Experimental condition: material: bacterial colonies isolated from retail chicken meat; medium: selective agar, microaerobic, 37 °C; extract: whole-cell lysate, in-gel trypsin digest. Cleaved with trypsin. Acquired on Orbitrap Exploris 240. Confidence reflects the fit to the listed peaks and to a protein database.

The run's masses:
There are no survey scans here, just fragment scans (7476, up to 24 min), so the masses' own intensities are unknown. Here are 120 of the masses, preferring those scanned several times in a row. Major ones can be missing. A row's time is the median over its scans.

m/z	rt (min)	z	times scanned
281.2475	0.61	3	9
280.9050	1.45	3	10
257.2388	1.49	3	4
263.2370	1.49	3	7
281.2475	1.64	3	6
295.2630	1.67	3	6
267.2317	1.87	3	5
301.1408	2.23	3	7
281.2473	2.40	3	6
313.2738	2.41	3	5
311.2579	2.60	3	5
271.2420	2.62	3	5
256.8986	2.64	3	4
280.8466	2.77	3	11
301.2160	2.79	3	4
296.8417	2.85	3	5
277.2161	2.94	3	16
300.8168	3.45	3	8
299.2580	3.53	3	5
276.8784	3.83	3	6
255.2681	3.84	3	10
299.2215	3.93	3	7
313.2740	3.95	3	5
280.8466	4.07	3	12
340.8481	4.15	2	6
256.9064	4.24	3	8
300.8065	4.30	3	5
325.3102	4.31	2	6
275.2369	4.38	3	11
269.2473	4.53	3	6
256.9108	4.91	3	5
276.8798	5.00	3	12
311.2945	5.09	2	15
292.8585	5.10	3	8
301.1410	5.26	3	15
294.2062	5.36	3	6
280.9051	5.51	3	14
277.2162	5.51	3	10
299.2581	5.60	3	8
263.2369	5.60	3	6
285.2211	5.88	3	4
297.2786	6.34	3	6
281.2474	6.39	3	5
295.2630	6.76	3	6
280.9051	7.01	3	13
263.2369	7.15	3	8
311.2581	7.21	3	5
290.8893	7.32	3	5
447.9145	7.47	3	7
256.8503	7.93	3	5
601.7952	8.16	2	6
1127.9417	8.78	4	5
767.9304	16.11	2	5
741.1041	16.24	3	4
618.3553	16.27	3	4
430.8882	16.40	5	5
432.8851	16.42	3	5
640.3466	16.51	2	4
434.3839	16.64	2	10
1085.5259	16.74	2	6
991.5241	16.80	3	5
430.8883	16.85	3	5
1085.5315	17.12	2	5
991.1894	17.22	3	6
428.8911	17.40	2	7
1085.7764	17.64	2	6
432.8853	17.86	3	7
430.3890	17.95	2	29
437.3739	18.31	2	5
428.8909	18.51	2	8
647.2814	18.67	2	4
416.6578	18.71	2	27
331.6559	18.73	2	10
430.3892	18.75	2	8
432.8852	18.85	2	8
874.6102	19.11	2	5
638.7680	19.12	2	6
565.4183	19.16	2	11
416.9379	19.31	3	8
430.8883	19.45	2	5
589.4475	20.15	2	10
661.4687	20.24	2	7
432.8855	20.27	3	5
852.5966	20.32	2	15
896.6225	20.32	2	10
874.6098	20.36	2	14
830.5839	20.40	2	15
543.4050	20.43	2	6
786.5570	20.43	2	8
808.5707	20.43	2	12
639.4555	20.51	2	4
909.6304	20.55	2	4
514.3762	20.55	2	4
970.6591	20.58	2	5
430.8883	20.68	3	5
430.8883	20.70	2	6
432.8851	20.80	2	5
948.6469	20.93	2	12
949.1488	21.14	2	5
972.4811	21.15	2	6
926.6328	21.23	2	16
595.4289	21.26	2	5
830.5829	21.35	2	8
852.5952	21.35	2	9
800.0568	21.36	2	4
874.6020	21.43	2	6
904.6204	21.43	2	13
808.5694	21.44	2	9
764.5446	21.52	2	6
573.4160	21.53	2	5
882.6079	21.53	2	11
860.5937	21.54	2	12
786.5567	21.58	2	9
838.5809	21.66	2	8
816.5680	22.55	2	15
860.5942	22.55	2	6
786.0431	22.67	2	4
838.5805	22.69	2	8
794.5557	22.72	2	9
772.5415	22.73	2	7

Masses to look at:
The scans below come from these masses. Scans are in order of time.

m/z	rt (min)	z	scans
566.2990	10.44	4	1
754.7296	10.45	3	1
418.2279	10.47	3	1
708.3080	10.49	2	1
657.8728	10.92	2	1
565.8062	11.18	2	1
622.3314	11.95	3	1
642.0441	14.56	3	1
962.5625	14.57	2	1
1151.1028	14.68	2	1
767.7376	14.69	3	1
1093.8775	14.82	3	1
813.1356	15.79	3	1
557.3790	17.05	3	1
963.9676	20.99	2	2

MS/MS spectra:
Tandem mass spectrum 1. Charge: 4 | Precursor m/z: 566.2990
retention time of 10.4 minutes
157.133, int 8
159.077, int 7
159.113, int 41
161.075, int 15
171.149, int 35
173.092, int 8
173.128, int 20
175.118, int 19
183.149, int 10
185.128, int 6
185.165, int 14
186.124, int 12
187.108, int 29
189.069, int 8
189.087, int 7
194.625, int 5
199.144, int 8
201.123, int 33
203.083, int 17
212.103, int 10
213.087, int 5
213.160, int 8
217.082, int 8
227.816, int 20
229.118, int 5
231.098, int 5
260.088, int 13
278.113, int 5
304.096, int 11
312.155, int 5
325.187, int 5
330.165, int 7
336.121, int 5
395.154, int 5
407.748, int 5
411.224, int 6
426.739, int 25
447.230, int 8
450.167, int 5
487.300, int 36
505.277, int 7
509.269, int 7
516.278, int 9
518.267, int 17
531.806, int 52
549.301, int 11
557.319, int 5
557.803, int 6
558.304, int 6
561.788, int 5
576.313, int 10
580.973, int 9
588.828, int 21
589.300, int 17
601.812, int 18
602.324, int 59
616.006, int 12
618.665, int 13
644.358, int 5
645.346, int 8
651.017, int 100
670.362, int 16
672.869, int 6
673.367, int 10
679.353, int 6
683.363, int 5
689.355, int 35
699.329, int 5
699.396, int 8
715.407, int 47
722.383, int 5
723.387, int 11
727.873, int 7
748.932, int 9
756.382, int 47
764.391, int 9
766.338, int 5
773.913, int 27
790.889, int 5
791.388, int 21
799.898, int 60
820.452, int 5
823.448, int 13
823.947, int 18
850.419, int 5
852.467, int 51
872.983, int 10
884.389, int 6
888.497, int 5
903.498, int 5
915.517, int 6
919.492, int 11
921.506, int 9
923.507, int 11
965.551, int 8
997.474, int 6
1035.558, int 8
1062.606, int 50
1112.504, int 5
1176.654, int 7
Sequence: GMDITVVTTAKTDDEGRALLR
Chance of being right: 90%
Peak annotations: 161.075: a2, 175.118: y1, 189.069: b2, 304.096: b3, 407.748: y7++, 516.278: y14+++, 549.301: y15+++, 616.006: y17+++, 672.869: y12++, 673.367: y12++ M+1, 723.387: y13++, 773.913: y14++, 823.448: y15++, 823.947: y15++ M+1, 872.983: y16++, 923.507: y17++

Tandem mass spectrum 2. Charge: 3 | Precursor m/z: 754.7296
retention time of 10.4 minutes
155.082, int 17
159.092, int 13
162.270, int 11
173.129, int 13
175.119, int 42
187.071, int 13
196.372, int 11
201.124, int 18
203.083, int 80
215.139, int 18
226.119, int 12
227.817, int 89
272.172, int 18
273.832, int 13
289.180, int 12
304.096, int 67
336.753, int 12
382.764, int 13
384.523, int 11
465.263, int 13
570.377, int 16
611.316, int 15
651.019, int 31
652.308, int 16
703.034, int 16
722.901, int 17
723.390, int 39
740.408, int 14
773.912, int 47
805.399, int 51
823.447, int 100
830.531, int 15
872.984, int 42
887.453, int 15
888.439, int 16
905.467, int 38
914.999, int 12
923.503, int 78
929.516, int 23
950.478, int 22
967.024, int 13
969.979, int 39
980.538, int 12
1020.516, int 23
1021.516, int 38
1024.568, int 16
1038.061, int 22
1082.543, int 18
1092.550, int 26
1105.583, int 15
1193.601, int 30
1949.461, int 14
The same neutral mass as scan 1, in a different charge state and at about the same time. The peaks in common include scan 1's b3, y1, y13++, y14++, y15++, y16++ and y17++.
Sequence: GMDITVVTTAKTDDEGRALLR
Chance of being right: 90%
Peak annotations: 175.119: y1, 304.096: b3, 465.263: y8++, 723.390: y13++, 773.912: y14++, 823.447: y15++, 872.984: y16++, 914.999: y17-NH3++, 923.503: y17++, 929.516: y8

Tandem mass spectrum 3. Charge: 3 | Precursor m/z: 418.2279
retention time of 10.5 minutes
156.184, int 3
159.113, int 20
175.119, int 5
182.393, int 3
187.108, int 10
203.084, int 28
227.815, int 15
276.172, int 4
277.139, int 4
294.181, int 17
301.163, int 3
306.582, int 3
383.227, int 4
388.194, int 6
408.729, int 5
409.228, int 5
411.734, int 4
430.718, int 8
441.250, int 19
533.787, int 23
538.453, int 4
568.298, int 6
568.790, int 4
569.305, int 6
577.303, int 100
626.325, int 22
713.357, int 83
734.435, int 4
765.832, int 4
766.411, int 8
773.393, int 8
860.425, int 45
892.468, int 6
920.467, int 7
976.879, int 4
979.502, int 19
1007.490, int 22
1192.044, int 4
Sequence: VSGSRPLDFFK
Chance of being right: 90%
Peak annotations: 159.113: a2, 187.108: b2, 276.172: y2-H2O, 294.181: y2, 301.163: int. GSR, 388.194: int. SGSR, 441.250: y3, 533.787: y9++, 568.298: y10-H2O++, 568.790: y10-NH3++, 577.303: y10++, 766.411: y6

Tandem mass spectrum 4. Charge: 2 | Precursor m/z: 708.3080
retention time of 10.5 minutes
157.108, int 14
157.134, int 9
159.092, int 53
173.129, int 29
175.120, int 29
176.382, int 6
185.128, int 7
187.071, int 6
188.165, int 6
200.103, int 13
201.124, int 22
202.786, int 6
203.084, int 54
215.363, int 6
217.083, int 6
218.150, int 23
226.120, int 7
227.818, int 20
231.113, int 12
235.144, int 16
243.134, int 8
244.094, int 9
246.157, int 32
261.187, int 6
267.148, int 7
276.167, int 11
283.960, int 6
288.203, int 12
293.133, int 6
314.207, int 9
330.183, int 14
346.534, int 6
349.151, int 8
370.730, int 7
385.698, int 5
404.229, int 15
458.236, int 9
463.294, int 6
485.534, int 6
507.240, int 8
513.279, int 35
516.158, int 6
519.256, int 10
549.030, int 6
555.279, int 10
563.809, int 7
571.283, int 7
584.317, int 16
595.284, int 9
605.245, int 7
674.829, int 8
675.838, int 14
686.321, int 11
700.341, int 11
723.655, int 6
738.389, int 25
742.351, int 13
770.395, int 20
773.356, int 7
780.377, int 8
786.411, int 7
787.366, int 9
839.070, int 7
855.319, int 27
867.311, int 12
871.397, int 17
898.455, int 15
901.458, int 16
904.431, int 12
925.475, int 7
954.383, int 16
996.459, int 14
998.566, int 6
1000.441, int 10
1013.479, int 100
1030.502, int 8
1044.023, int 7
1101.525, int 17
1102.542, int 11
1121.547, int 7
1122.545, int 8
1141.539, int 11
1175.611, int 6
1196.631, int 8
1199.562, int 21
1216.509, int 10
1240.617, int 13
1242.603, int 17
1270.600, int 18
Sequence: AGADTEEFFSDAR
Chance of being right: 90%
Peak annotations: 157.108: y1-H2O, 175.120: y1, 200.103: b3, 246.157: y2, 595.284: y5, 742.351: y6, 871.397: y7, 1000.441: y8, 1216.509: y10

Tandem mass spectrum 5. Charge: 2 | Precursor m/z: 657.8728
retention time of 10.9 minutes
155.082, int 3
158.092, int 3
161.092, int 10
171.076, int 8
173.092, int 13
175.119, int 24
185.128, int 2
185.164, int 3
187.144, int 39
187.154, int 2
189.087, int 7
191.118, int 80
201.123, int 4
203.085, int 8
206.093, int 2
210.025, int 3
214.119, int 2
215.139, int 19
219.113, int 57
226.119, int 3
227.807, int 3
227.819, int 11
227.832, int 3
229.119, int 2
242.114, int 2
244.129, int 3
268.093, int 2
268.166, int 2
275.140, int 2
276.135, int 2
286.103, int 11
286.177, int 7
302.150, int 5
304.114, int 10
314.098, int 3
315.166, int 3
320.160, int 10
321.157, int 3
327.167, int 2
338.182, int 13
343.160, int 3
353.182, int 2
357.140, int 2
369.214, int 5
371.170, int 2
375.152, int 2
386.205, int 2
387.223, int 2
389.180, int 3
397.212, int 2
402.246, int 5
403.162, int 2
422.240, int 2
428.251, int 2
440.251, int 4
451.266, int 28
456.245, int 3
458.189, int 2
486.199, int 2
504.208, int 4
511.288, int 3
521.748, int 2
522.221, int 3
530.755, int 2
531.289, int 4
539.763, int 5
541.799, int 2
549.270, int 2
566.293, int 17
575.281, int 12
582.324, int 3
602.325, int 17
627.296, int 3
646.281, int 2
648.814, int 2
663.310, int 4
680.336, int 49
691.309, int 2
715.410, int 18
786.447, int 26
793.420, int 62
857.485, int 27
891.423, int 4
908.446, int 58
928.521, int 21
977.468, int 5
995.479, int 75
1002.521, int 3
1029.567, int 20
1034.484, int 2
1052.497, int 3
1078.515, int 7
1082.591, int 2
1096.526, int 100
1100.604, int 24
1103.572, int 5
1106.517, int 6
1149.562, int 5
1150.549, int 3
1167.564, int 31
Sequence: TLATAAALAEAGVR
Chance of being right: 99%
Peak annotations: 158.092: y1-NH3, 175.119: y1, 187.144: a2, 214.119: int. AAA, 215.139: b2, 226.119: int. ATA-H2O, 244.129: int. ATA, 268.166: b3-H2O, 286.177: b3, 315.166: int. ATAA, 369.214: b4-H2O, 387.223: b4, 402.246: y4, 440.251: b5-H2O, 511.288: b6-H2O, 531.289: y5, 541.799: y12-H2O++, 582.324: b7-H2O, 602.325: y6, 715.410: y7, 786.447: y8, 857.485: y9, 928.521: y10, 1029.567: y11, 1082.591: y12-H2O, 1100.604: y12
Probably mixed in: FATSDLNDLYR/2 at m/z 657.82, with 219.113: b2, 320.160: b3, 338.182: y2, 451.266: y3, 522.221: b5, 566.293: y4, 680.336: y5, 793.420: y6, 908.446: y7, 995.479: y8, 1096.526: y9, 1167.564: y10

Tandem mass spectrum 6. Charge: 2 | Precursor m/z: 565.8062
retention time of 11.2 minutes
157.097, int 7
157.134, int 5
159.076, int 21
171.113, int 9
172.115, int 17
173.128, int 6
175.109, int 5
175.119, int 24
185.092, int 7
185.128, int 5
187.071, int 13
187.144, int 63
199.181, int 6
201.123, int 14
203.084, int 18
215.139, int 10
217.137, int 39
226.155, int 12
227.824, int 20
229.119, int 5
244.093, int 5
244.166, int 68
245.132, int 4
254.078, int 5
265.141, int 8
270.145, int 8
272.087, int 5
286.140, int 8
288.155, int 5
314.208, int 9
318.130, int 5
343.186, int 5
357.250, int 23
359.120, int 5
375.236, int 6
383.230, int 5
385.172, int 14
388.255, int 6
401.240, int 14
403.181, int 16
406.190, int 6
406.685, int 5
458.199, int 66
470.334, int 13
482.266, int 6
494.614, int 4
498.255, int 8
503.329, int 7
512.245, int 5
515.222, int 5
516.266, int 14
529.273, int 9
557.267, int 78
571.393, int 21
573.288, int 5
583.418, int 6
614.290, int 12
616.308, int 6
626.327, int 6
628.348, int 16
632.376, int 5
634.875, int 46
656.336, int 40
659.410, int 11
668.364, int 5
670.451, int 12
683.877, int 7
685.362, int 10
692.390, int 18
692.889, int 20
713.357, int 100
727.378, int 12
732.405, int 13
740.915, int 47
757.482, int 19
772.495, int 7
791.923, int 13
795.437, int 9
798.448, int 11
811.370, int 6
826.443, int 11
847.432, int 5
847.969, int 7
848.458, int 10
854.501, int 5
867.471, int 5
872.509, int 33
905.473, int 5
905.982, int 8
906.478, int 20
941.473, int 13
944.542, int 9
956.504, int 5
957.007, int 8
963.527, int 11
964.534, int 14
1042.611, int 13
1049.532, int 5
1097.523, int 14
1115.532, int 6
Sequence: DAGDLSIAGLAK
Chance of being right: 90%
Peak annotations: 159.076: a2, 187.071: b2, 201.123: y2-NH3, 244.093: b3, 314.208: y3-NH3, 359.120: b4, 388.255: y4, 659.410: y7, 772.495: y8, 944.542: y10
Probably mixed in: GREDVVGLDSSIILPK/3 at m/z 566.65, with 244.166: y2, 357.250: y3, 458.199: b4, 470.334: y4, 557.267: b5, 583.418: y5, 656.336: b6, 670.451: y6, 713.357: b7, 757.482: y7, 826.443: b8, 872.509: y8, 941.473: b9, 1042.611: y10, 1115.532: b11

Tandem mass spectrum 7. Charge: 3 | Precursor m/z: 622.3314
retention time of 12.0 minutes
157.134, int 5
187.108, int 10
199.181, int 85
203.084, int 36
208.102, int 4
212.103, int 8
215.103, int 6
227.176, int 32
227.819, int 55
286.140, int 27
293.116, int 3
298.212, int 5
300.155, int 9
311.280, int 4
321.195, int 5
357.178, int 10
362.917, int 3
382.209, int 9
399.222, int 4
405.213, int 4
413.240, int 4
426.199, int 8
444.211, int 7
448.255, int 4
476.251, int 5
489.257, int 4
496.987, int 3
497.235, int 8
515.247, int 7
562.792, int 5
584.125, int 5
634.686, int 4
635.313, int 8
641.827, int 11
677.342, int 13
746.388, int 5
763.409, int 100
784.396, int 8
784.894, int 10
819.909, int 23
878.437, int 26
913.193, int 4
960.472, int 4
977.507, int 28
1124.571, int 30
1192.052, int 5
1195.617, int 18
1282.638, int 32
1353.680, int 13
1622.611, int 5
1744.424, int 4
Sequence: LLADVASAFVDPYREAK
Chance of being right: 99%
Peak annotations: 187.108: int. DV-CO, 199.181: a2, 215.103: int. DV, 227.176: b2, 286.140: int. ADV, 298.212: b3, 300.155: int. LAD, 357.178: int. ADVA, 382.209: y6++, 399.222: int. LADV, 405.213: int. SAFV, 413.240: b4, 489.257: y8++, 562.792: y9++, 641.827: y11++, 677.342: y12++, 746.388: y6-NH3, 763.409: y6, 784.396: y14++, 784.894: y14++ M+1, 819.909: y15++, 878.437: y7, 960.472: y8-NH3, 977.507: y8, 1124.571: y9, 1195.617: y10, 1282.638: y11, 1353.680: y12

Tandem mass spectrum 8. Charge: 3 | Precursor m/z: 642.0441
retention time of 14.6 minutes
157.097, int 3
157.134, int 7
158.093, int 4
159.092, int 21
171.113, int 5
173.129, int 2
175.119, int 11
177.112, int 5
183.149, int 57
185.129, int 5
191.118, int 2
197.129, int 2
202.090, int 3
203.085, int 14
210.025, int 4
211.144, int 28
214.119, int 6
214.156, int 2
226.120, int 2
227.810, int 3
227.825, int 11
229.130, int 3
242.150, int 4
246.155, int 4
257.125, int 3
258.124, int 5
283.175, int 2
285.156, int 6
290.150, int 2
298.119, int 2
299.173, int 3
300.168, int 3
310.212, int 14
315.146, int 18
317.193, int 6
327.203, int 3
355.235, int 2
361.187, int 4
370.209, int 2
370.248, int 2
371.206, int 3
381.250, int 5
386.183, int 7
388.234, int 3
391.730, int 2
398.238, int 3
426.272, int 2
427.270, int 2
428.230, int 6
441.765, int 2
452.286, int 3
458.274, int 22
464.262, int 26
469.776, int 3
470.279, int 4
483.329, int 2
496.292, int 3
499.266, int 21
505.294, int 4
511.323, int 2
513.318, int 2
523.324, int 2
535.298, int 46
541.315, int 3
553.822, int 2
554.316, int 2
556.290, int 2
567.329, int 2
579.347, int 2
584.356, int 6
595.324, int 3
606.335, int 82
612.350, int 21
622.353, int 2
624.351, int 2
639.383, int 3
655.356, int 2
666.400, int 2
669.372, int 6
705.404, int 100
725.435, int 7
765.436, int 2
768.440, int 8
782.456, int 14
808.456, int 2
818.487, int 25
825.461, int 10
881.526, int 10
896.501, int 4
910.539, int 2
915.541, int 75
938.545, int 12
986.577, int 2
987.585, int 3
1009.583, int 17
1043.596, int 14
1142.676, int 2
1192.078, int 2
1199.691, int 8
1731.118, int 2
Sequence: LAWQIIGVGAPIVAAFAAR
Chance of being right: 99%
Peak annotations: 157.097: int. GV, 157.134: a2, 158.093: y1-NH3, 159.092: Imm-W, 171.113: int. IG, 175.119: y1, 183.149: int. PI-CO, 185.129: b2, 211.144: int. PI, 214.119: int. GVG, 214.156: int. QI-CO, 226.120: int. GAP, 229.130: y2-NH3, 242.150: int. QI, 246.155: y2, 258.124: int. AW, 285.156: int. GVGA, 290.150: int. AAF, 300.168: y3-NH3, 310.212: int. PIV, 315.146: int. WQ, 317.193: y3, 327.203: int. IGVG, 355.235: int. QII, 361.187: int. AAFA, 371.206: b3, 381.250: int. APIV, 386.183: int. AWQ, 428.230: int. WQI, 452.286: int. PIVAA, 458.274: y9++, 464.262: y4, 499.266: b4, 535.298: y5, 541.315: int. WQII, 584.356: a5, 595.324: b5-NH3, 606.335: y6, 612.350: b5, 705.404: y7, 725.435: b6, 765.436: b7-NH3, 782.456: b7, 818.487: y8, 881.526: b8, 915.541: y9, 938.545: b9, 986.577: y10, 1009.583: b10, 1043.596: y11, 1142.676: y12, 1199.691: y13

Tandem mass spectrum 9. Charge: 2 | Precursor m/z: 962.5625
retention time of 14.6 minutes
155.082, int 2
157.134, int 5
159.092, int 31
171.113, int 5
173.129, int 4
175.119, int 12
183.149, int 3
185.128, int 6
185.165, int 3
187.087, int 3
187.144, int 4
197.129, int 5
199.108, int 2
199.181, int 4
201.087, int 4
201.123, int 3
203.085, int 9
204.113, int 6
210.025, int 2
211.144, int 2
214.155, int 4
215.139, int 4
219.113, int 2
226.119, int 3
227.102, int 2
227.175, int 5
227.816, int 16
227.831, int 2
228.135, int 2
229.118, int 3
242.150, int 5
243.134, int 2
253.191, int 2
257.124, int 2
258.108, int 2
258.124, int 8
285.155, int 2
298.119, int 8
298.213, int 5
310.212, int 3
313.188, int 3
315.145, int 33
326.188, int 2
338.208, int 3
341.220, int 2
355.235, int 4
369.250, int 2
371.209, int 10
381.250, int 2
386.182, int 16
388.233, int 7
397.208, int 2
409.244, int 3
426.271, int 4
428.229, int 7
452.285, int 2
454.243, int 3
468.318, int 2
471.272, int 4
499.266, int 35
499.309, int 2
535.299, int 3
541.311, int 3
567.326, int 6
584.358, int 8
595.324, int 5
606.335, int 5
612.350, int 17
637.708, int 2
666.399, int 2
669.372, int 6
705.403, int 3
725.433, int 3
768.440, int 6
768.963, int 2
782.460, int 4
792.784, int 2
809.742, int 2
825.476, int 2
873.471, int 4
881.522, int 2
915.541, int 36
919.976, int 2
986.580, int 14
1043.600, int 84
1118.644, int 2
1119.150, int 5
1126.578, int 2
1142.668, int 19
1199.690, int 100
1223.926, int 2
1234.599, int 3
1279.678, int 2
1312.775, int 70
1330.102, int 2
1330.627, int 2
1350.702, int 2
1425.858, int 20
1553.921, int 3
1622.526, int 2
Same neutral mass as scan 8, in a different charge state and at about the same time. Recurring here: scan 8's y5, y6, y7, y9, y10, y11, y12 and y13.
Sequence: LAWQIIGVGAPIVAAFAAR
Chance of being right: 99%
Peak annotations: 157.134: a2, 159.092: Imm-W, 171.113: int. IG, 175.119: y1, 183.149: int. PI-CO, 185.128: b2, 199.181: int. II-CO, 211.144: int. PI, 214.155: int. QI-CO, 219.113: int. AF, 226.119: int. GAP, 227.175: int. II, 228.135: int. VGA, 242.150: int. QI, 258.124: int. AW, 285.155: int. GVGA, 310.212: int. PIV, 315.145: int. WQ, 355.235: int. QII, 371.209: b3, 381.250: int. APIV, 386.182: int. AWQ, 428.229: int. WQI, 452.285: int. PIVAA, 471.272: a4, 499.266: b4, 535.299: y5, 541.311: int. WQII, 584.358: a5, 595.324: b5-NH3, 606.335: y6, 612.350: b5, 705.403: y7, 725.433: b6, 782.460: b7, 881.522: b8, 915.541: y9, 986.580: y10, 1043.600: y11, 1142.668: y12, 1199.690: y13, 1312.775: y14, 1425.858: y15, 1553.921: y16

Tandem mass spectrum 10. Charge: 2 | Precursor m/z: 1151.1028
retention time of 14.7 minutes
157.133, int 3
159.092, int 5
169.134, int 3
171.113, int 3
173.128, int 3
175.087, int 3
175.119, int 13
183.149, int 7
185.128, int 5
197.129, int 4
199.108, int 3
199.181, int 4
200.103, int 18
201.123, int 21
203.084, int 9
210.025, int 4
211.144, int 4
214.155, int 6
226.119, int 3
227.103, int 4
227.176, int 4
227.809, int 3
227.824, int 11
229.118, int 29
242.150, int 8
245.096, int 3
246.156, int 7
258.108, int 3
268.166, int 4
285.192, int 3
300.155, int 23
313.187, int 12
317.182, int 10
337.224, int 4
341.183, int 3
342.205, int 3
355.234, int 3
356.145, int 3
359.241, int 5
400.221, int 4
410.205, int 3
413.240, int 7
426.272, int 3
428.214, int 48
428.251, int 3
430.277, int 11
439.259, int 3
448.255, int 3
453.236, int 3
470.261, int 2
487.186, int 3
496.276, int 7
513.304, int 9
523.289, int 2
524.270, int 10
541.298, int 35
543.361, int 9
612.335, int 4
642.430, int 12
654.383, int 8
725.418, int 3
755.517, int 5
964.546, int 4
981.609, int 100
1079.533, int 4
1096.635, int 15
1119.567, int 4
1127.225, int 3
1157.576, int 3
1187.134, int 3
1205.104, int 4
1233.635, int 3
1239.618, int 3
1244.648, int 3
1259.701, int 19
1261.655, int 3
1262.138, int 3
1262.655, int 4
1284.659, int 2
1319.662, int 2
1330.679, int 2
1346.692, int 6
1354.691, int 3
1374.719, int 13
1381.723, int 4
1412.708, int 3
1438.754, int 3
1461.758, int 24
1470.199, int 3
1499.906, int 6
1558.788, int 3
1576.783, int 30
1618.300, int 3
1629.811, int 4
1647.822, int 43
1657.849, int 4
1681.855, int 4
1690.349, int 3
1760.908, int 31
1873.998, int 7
Sequence: DLAQIIADSDYDPEIVIAIAR
Chance of being right: 99%
Peak annotations: 157.133: int. LA-CO, 175.119: y1, 185.128: int. LA, 199.108: int. PE-CO, 199.181: int. II-CO, 200.103: int. AQ, 201.123: a2, 214.155: int. QI-CO, 227.103: int. PE, 227.176: int. II, 229.118: b2, 242.150: int. QI, 246.156: y2, 300.155: b3, 313.187: int. LAQ, 342.205: int. EIV, 355.234: int. QII, 359.241: y3, 400.221: a4, 410.205: b4-H2O, 413.240: int. IIAD, 426.272: int. LAQI, 428.214: b4, 430.277: y4, 439.259: int. PEIV, 513.304: a5, 523.289: b5-H2O, 524.270: b5-NH3, 541.298: b5, 543.361: y5, 642.430: y6, 654.383: b6, 725.418: b7, 755.517: y7, 981.609: y9, 1096.635: y10, 1259.701: y11, 1374.719: y12, 1461.758: y13, 1558.788: y14-H2O, 1576.783: y14, 1629.811: y15-H2O, 1647.822: y15, 1760.908: y16, 1873.998: y17

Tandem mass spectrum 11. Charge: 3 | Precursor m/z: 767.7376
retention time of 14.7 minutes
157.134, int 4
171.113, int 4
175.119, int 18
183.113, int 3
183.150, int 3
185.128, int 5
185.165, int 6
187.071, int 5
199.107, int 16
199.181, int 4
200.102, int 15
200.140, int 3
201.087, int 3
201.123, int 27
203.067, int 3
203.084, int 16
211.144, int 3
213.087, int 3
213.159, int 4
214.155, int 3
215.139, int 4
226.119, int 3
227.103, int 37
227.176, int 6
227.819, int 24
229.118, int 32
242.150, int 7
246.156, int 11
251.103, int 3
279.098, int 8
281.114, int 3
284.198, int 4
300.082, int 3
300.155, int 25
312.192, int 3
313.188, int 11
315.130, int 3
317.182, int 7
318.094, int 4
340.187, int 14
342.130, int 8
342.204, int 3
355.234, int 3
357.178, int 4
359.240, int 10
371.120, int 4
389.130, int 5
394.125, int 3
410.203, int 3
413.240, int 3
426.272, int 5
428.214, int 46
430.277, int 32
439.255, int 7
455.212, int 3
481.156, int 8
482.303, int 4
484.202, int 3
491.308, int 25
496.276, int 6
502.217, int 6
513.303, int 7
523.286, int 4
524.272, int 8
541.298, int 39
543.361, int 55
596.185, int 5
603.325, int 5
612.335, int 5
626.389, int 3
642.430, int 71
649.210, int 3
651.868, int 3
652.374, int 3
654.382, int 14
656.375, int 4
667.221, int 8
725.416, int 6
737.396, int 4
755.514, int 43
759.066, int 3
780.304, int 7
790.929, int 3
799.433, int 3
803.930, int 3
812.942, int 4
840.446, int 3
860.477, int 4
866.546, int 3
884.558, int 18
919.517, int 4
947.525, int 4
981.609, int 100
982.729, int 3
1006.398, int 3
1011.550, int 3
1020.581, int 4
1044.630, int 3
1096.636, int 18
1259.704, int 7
The same neutral mass as scan 10, in a different charge state and at about the same time. The peaks in common include scan 10's y3, y4, y5, y6, y7, y9, y10 and y11.
Sequence: DLAQIIADSDYDPEIVIAIAR
Chance of being right: 99%
Peak annotations: 157.134: int. LA-CO, 175.119: y1, 185.128: int. LA, 185.165: int. IV-CO, 187.071: int. AD, 199.107: int. PE-CO, 199.181: int. II-CO, 200.102: int. AQ, 201.123: a2, 203.067: int. DS, 213.087: int. DP, 213.159: int. IV, 214.155: int. QI-CO, 227.103: int. PE, 227.176: int. II, 229.118: b2, 242.150: int. QI, 246.156: y2, 251.103: int. DY-CO, 279.098: int. DY, 284.198: int. VIA, 300.082: int. DSD-H2O, 300.155: b3, 313.188: int. LAQ, 318.094: int. DSD, 340.187: int. PEI, 342.130: int. DPE, 342.204: int. EIV, 355.234: int. QII, 359.240: y3, 389.130: int. ADSD, 394.125: int. DYD, 410.203: b4-H2O, 413.240: int. IIAD, 426.272: int. LAQI, 428.214: b4, 430.277: y4, 439.255: int. PEIV, 455.212: int. DPEI, 481.156: int. DSDY, 482.303: y9-H2O++, 491.308: y9++, 513.303: a5, 523.286: b5-H2O, 524.272: b5-NH3, 541.298: b5, 543.361: y5, 626.389: a6, 642.430: y6, 654.382: b6, 725.416: b7, 755.514: y7, 840.446: b8, 866.546: y8-H2O, 884.558: y8, 981.609: y9, 1096.636: y10, 1259.704: y11

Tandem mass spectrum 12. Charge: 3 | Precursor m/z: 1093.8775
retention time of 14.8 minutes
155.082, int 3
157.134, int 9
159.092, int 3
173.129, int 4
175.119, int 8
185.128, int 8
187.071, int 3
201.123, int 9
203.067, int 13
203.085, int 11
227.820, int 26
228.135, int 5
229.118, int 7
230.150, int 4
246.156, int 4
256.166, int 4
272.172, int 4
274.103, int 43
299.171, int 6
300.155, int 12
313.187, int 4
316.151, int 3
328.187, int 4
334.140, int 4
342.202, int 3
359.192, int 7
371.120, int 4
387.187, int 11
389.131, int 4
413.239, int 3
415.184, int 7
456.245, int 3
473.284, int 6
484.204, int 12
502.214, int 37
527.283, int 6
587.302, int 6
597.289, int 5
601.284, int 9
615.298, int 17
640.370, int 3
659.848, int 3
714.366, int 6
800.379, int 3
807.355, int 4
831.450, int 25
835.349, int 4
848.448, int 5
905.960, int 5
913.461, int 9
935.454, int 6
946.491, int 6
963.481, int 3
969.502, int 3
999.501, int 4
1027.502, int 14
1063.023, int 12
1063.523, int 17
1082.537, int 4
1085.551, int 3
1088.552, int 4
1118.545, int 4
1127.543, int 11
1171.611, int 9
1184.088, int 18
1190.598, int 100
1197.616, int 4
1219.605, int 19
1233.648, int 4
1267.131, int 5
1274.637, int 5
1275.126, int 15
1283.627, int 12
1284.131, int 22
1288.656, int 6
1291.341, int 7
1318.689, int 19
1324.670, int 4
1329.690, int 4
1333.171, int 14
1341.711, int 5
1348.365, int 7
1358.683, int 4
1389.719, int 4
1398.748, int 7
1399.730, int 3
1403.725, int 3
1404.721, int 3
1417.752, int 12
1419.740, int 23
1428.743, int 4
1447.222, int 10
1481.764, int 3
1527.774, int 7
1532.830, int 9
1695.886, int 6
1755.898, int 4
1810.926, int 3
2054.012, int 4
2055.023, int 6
Sequence: SDAIDIVQALEAGADDYLTKPFDMQVLNAR
Chance of being right: 99%
Peak annotations: 157.134: int. AI-CO, 175.119: y1, 185.128: int. AI, 201.123: int. ID-CO, 203.067: b2, 228.135: int. VQ, 229.118: int. ID, 230.150: int. TK, 246.156: y2, 274.103: b3, 299.171: int. VQA, 300.155: int. DAI, 313.187: int. QAL, 328.187: int. DIV, 342.202: int. IDI, 359.192: a4, 387.187: b4, 413.239: int. AIDI, 415.184: int. DAID, 456.245: int. DIVQ, 473.284: y4, 484.204: b5-H2O, 502.214: b5, 587.302: a6, 597.289: b6-H2O, 615.298: b6, 659.848: y11++, 714.366: b7, 831.450: y7, 848.448: y14++, 905.960: y15++, 913.461: b9, 963.481: y16++, 1027.502: y18++, 1063.023: y19++, 1063.523: y19++ M+1, 1118.545: y20-H2O++, 1127.543: y20++, 1184.088: y21++, 1190.598: y10, 1219.605: y22++, 1274.637: y23-H2O++, 1275.126: y23-NH3++, 1318.689: y11, 1333.171: y24++, 1389.719: y25++, 1419.740: y12, 1447.222: y26++, 1532.830: y13, 1695.886: y14, 1810.926: y15, 2054.012: y18, 2055.023: y18 M+1
Probably mixed in: DAFVDIEGGIGTLFTYSGVAR/2 at m/z 1094.55, with 187.071: b2, 334.140: b3, 1171.611: y11, 1341.711: y13, 1527.774: y15, 1755.898: y17

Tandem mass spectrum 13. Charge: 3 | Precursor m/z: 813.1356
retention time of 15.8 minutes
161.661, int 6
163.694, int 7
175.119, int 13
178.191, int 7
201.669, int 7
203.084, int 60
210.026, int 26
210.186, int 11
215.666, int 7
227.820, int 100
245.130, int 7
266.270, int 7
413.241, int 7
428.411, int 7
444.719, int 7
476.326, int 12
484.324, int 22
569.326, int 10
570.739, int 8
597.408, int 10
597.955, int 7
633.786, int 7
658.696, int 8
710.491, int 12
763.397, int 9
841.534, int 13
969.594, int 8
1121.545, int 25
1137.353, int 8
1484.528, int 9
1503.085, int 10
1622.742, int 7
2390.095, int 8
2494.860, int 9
Sequence: VALEVGVPADVGTFLQMLLPLVR
Chance of being right: 90%
Peak annotations: 175.119: y1, 413.241: b4, 484.324: y4, 569.326: b6, 597.408: y5, 710.491: y6, 841.534: y7, 969.594: y8

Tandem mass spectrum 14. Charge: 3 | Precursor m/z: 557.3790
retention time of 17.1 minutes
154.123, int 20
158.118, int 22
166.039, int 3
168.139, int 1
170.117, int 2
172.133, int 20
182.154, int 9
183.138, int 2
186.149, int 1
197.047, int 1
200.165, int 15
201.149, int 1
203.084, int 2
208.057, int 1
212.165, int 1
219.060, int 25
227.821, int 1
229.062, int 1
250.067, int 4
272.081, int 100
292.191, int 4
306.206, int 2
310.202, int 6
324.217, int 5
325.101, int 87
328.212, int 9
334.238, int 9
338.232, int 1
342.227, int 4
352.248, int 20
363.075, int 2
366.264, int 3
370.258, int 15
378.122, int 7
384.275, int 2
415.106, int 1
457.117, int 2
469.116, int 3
Sequence: not identified

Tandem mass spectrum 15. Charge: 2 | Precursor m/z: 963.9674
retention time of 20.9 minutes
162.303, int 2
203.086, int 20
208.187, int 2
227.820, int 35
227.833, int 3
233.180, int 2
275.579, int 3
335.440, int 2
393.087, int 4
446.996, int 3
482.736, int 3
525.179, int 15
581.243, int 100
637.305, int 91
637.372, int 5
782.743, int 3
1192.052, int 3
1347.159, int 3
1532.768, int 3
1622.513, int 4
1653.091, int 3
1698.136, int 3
Sequence: unidentified

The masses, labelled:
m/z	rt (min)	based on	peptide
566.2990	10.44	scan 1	GMDITVVTTAKTDDEGRALLR
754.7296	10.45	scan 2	GMDITVVTTAKTDDEGRALLR
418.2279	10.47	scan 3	VSGSRPLDFFK
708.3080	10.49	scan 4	AGADTEEFFSDAR
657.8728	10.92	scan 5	TLATAAALAEAGVR
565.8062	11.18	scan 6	DAGDLSIAGLAK
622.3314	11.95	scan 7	LLADVASAFVDPYREAK
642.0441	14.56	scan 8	LAWQIIGVGAPIVAAFAAR
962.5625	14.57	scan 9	LAWQIIGVGAPIVAAFAAR
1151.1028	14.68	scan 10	DLAQIIADSDYDPEIVIAIAR
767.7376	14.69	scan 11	DLAQIIADSDYDPEIVIAIAR
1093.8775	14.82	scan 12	SDAIDIVQALEAGADDYLTKPFDMQVLNAR
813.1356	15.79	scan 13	VALEVGVPADVGTFLQMLLPLVR
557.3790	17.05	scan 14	unknown
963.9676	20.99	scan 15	unknown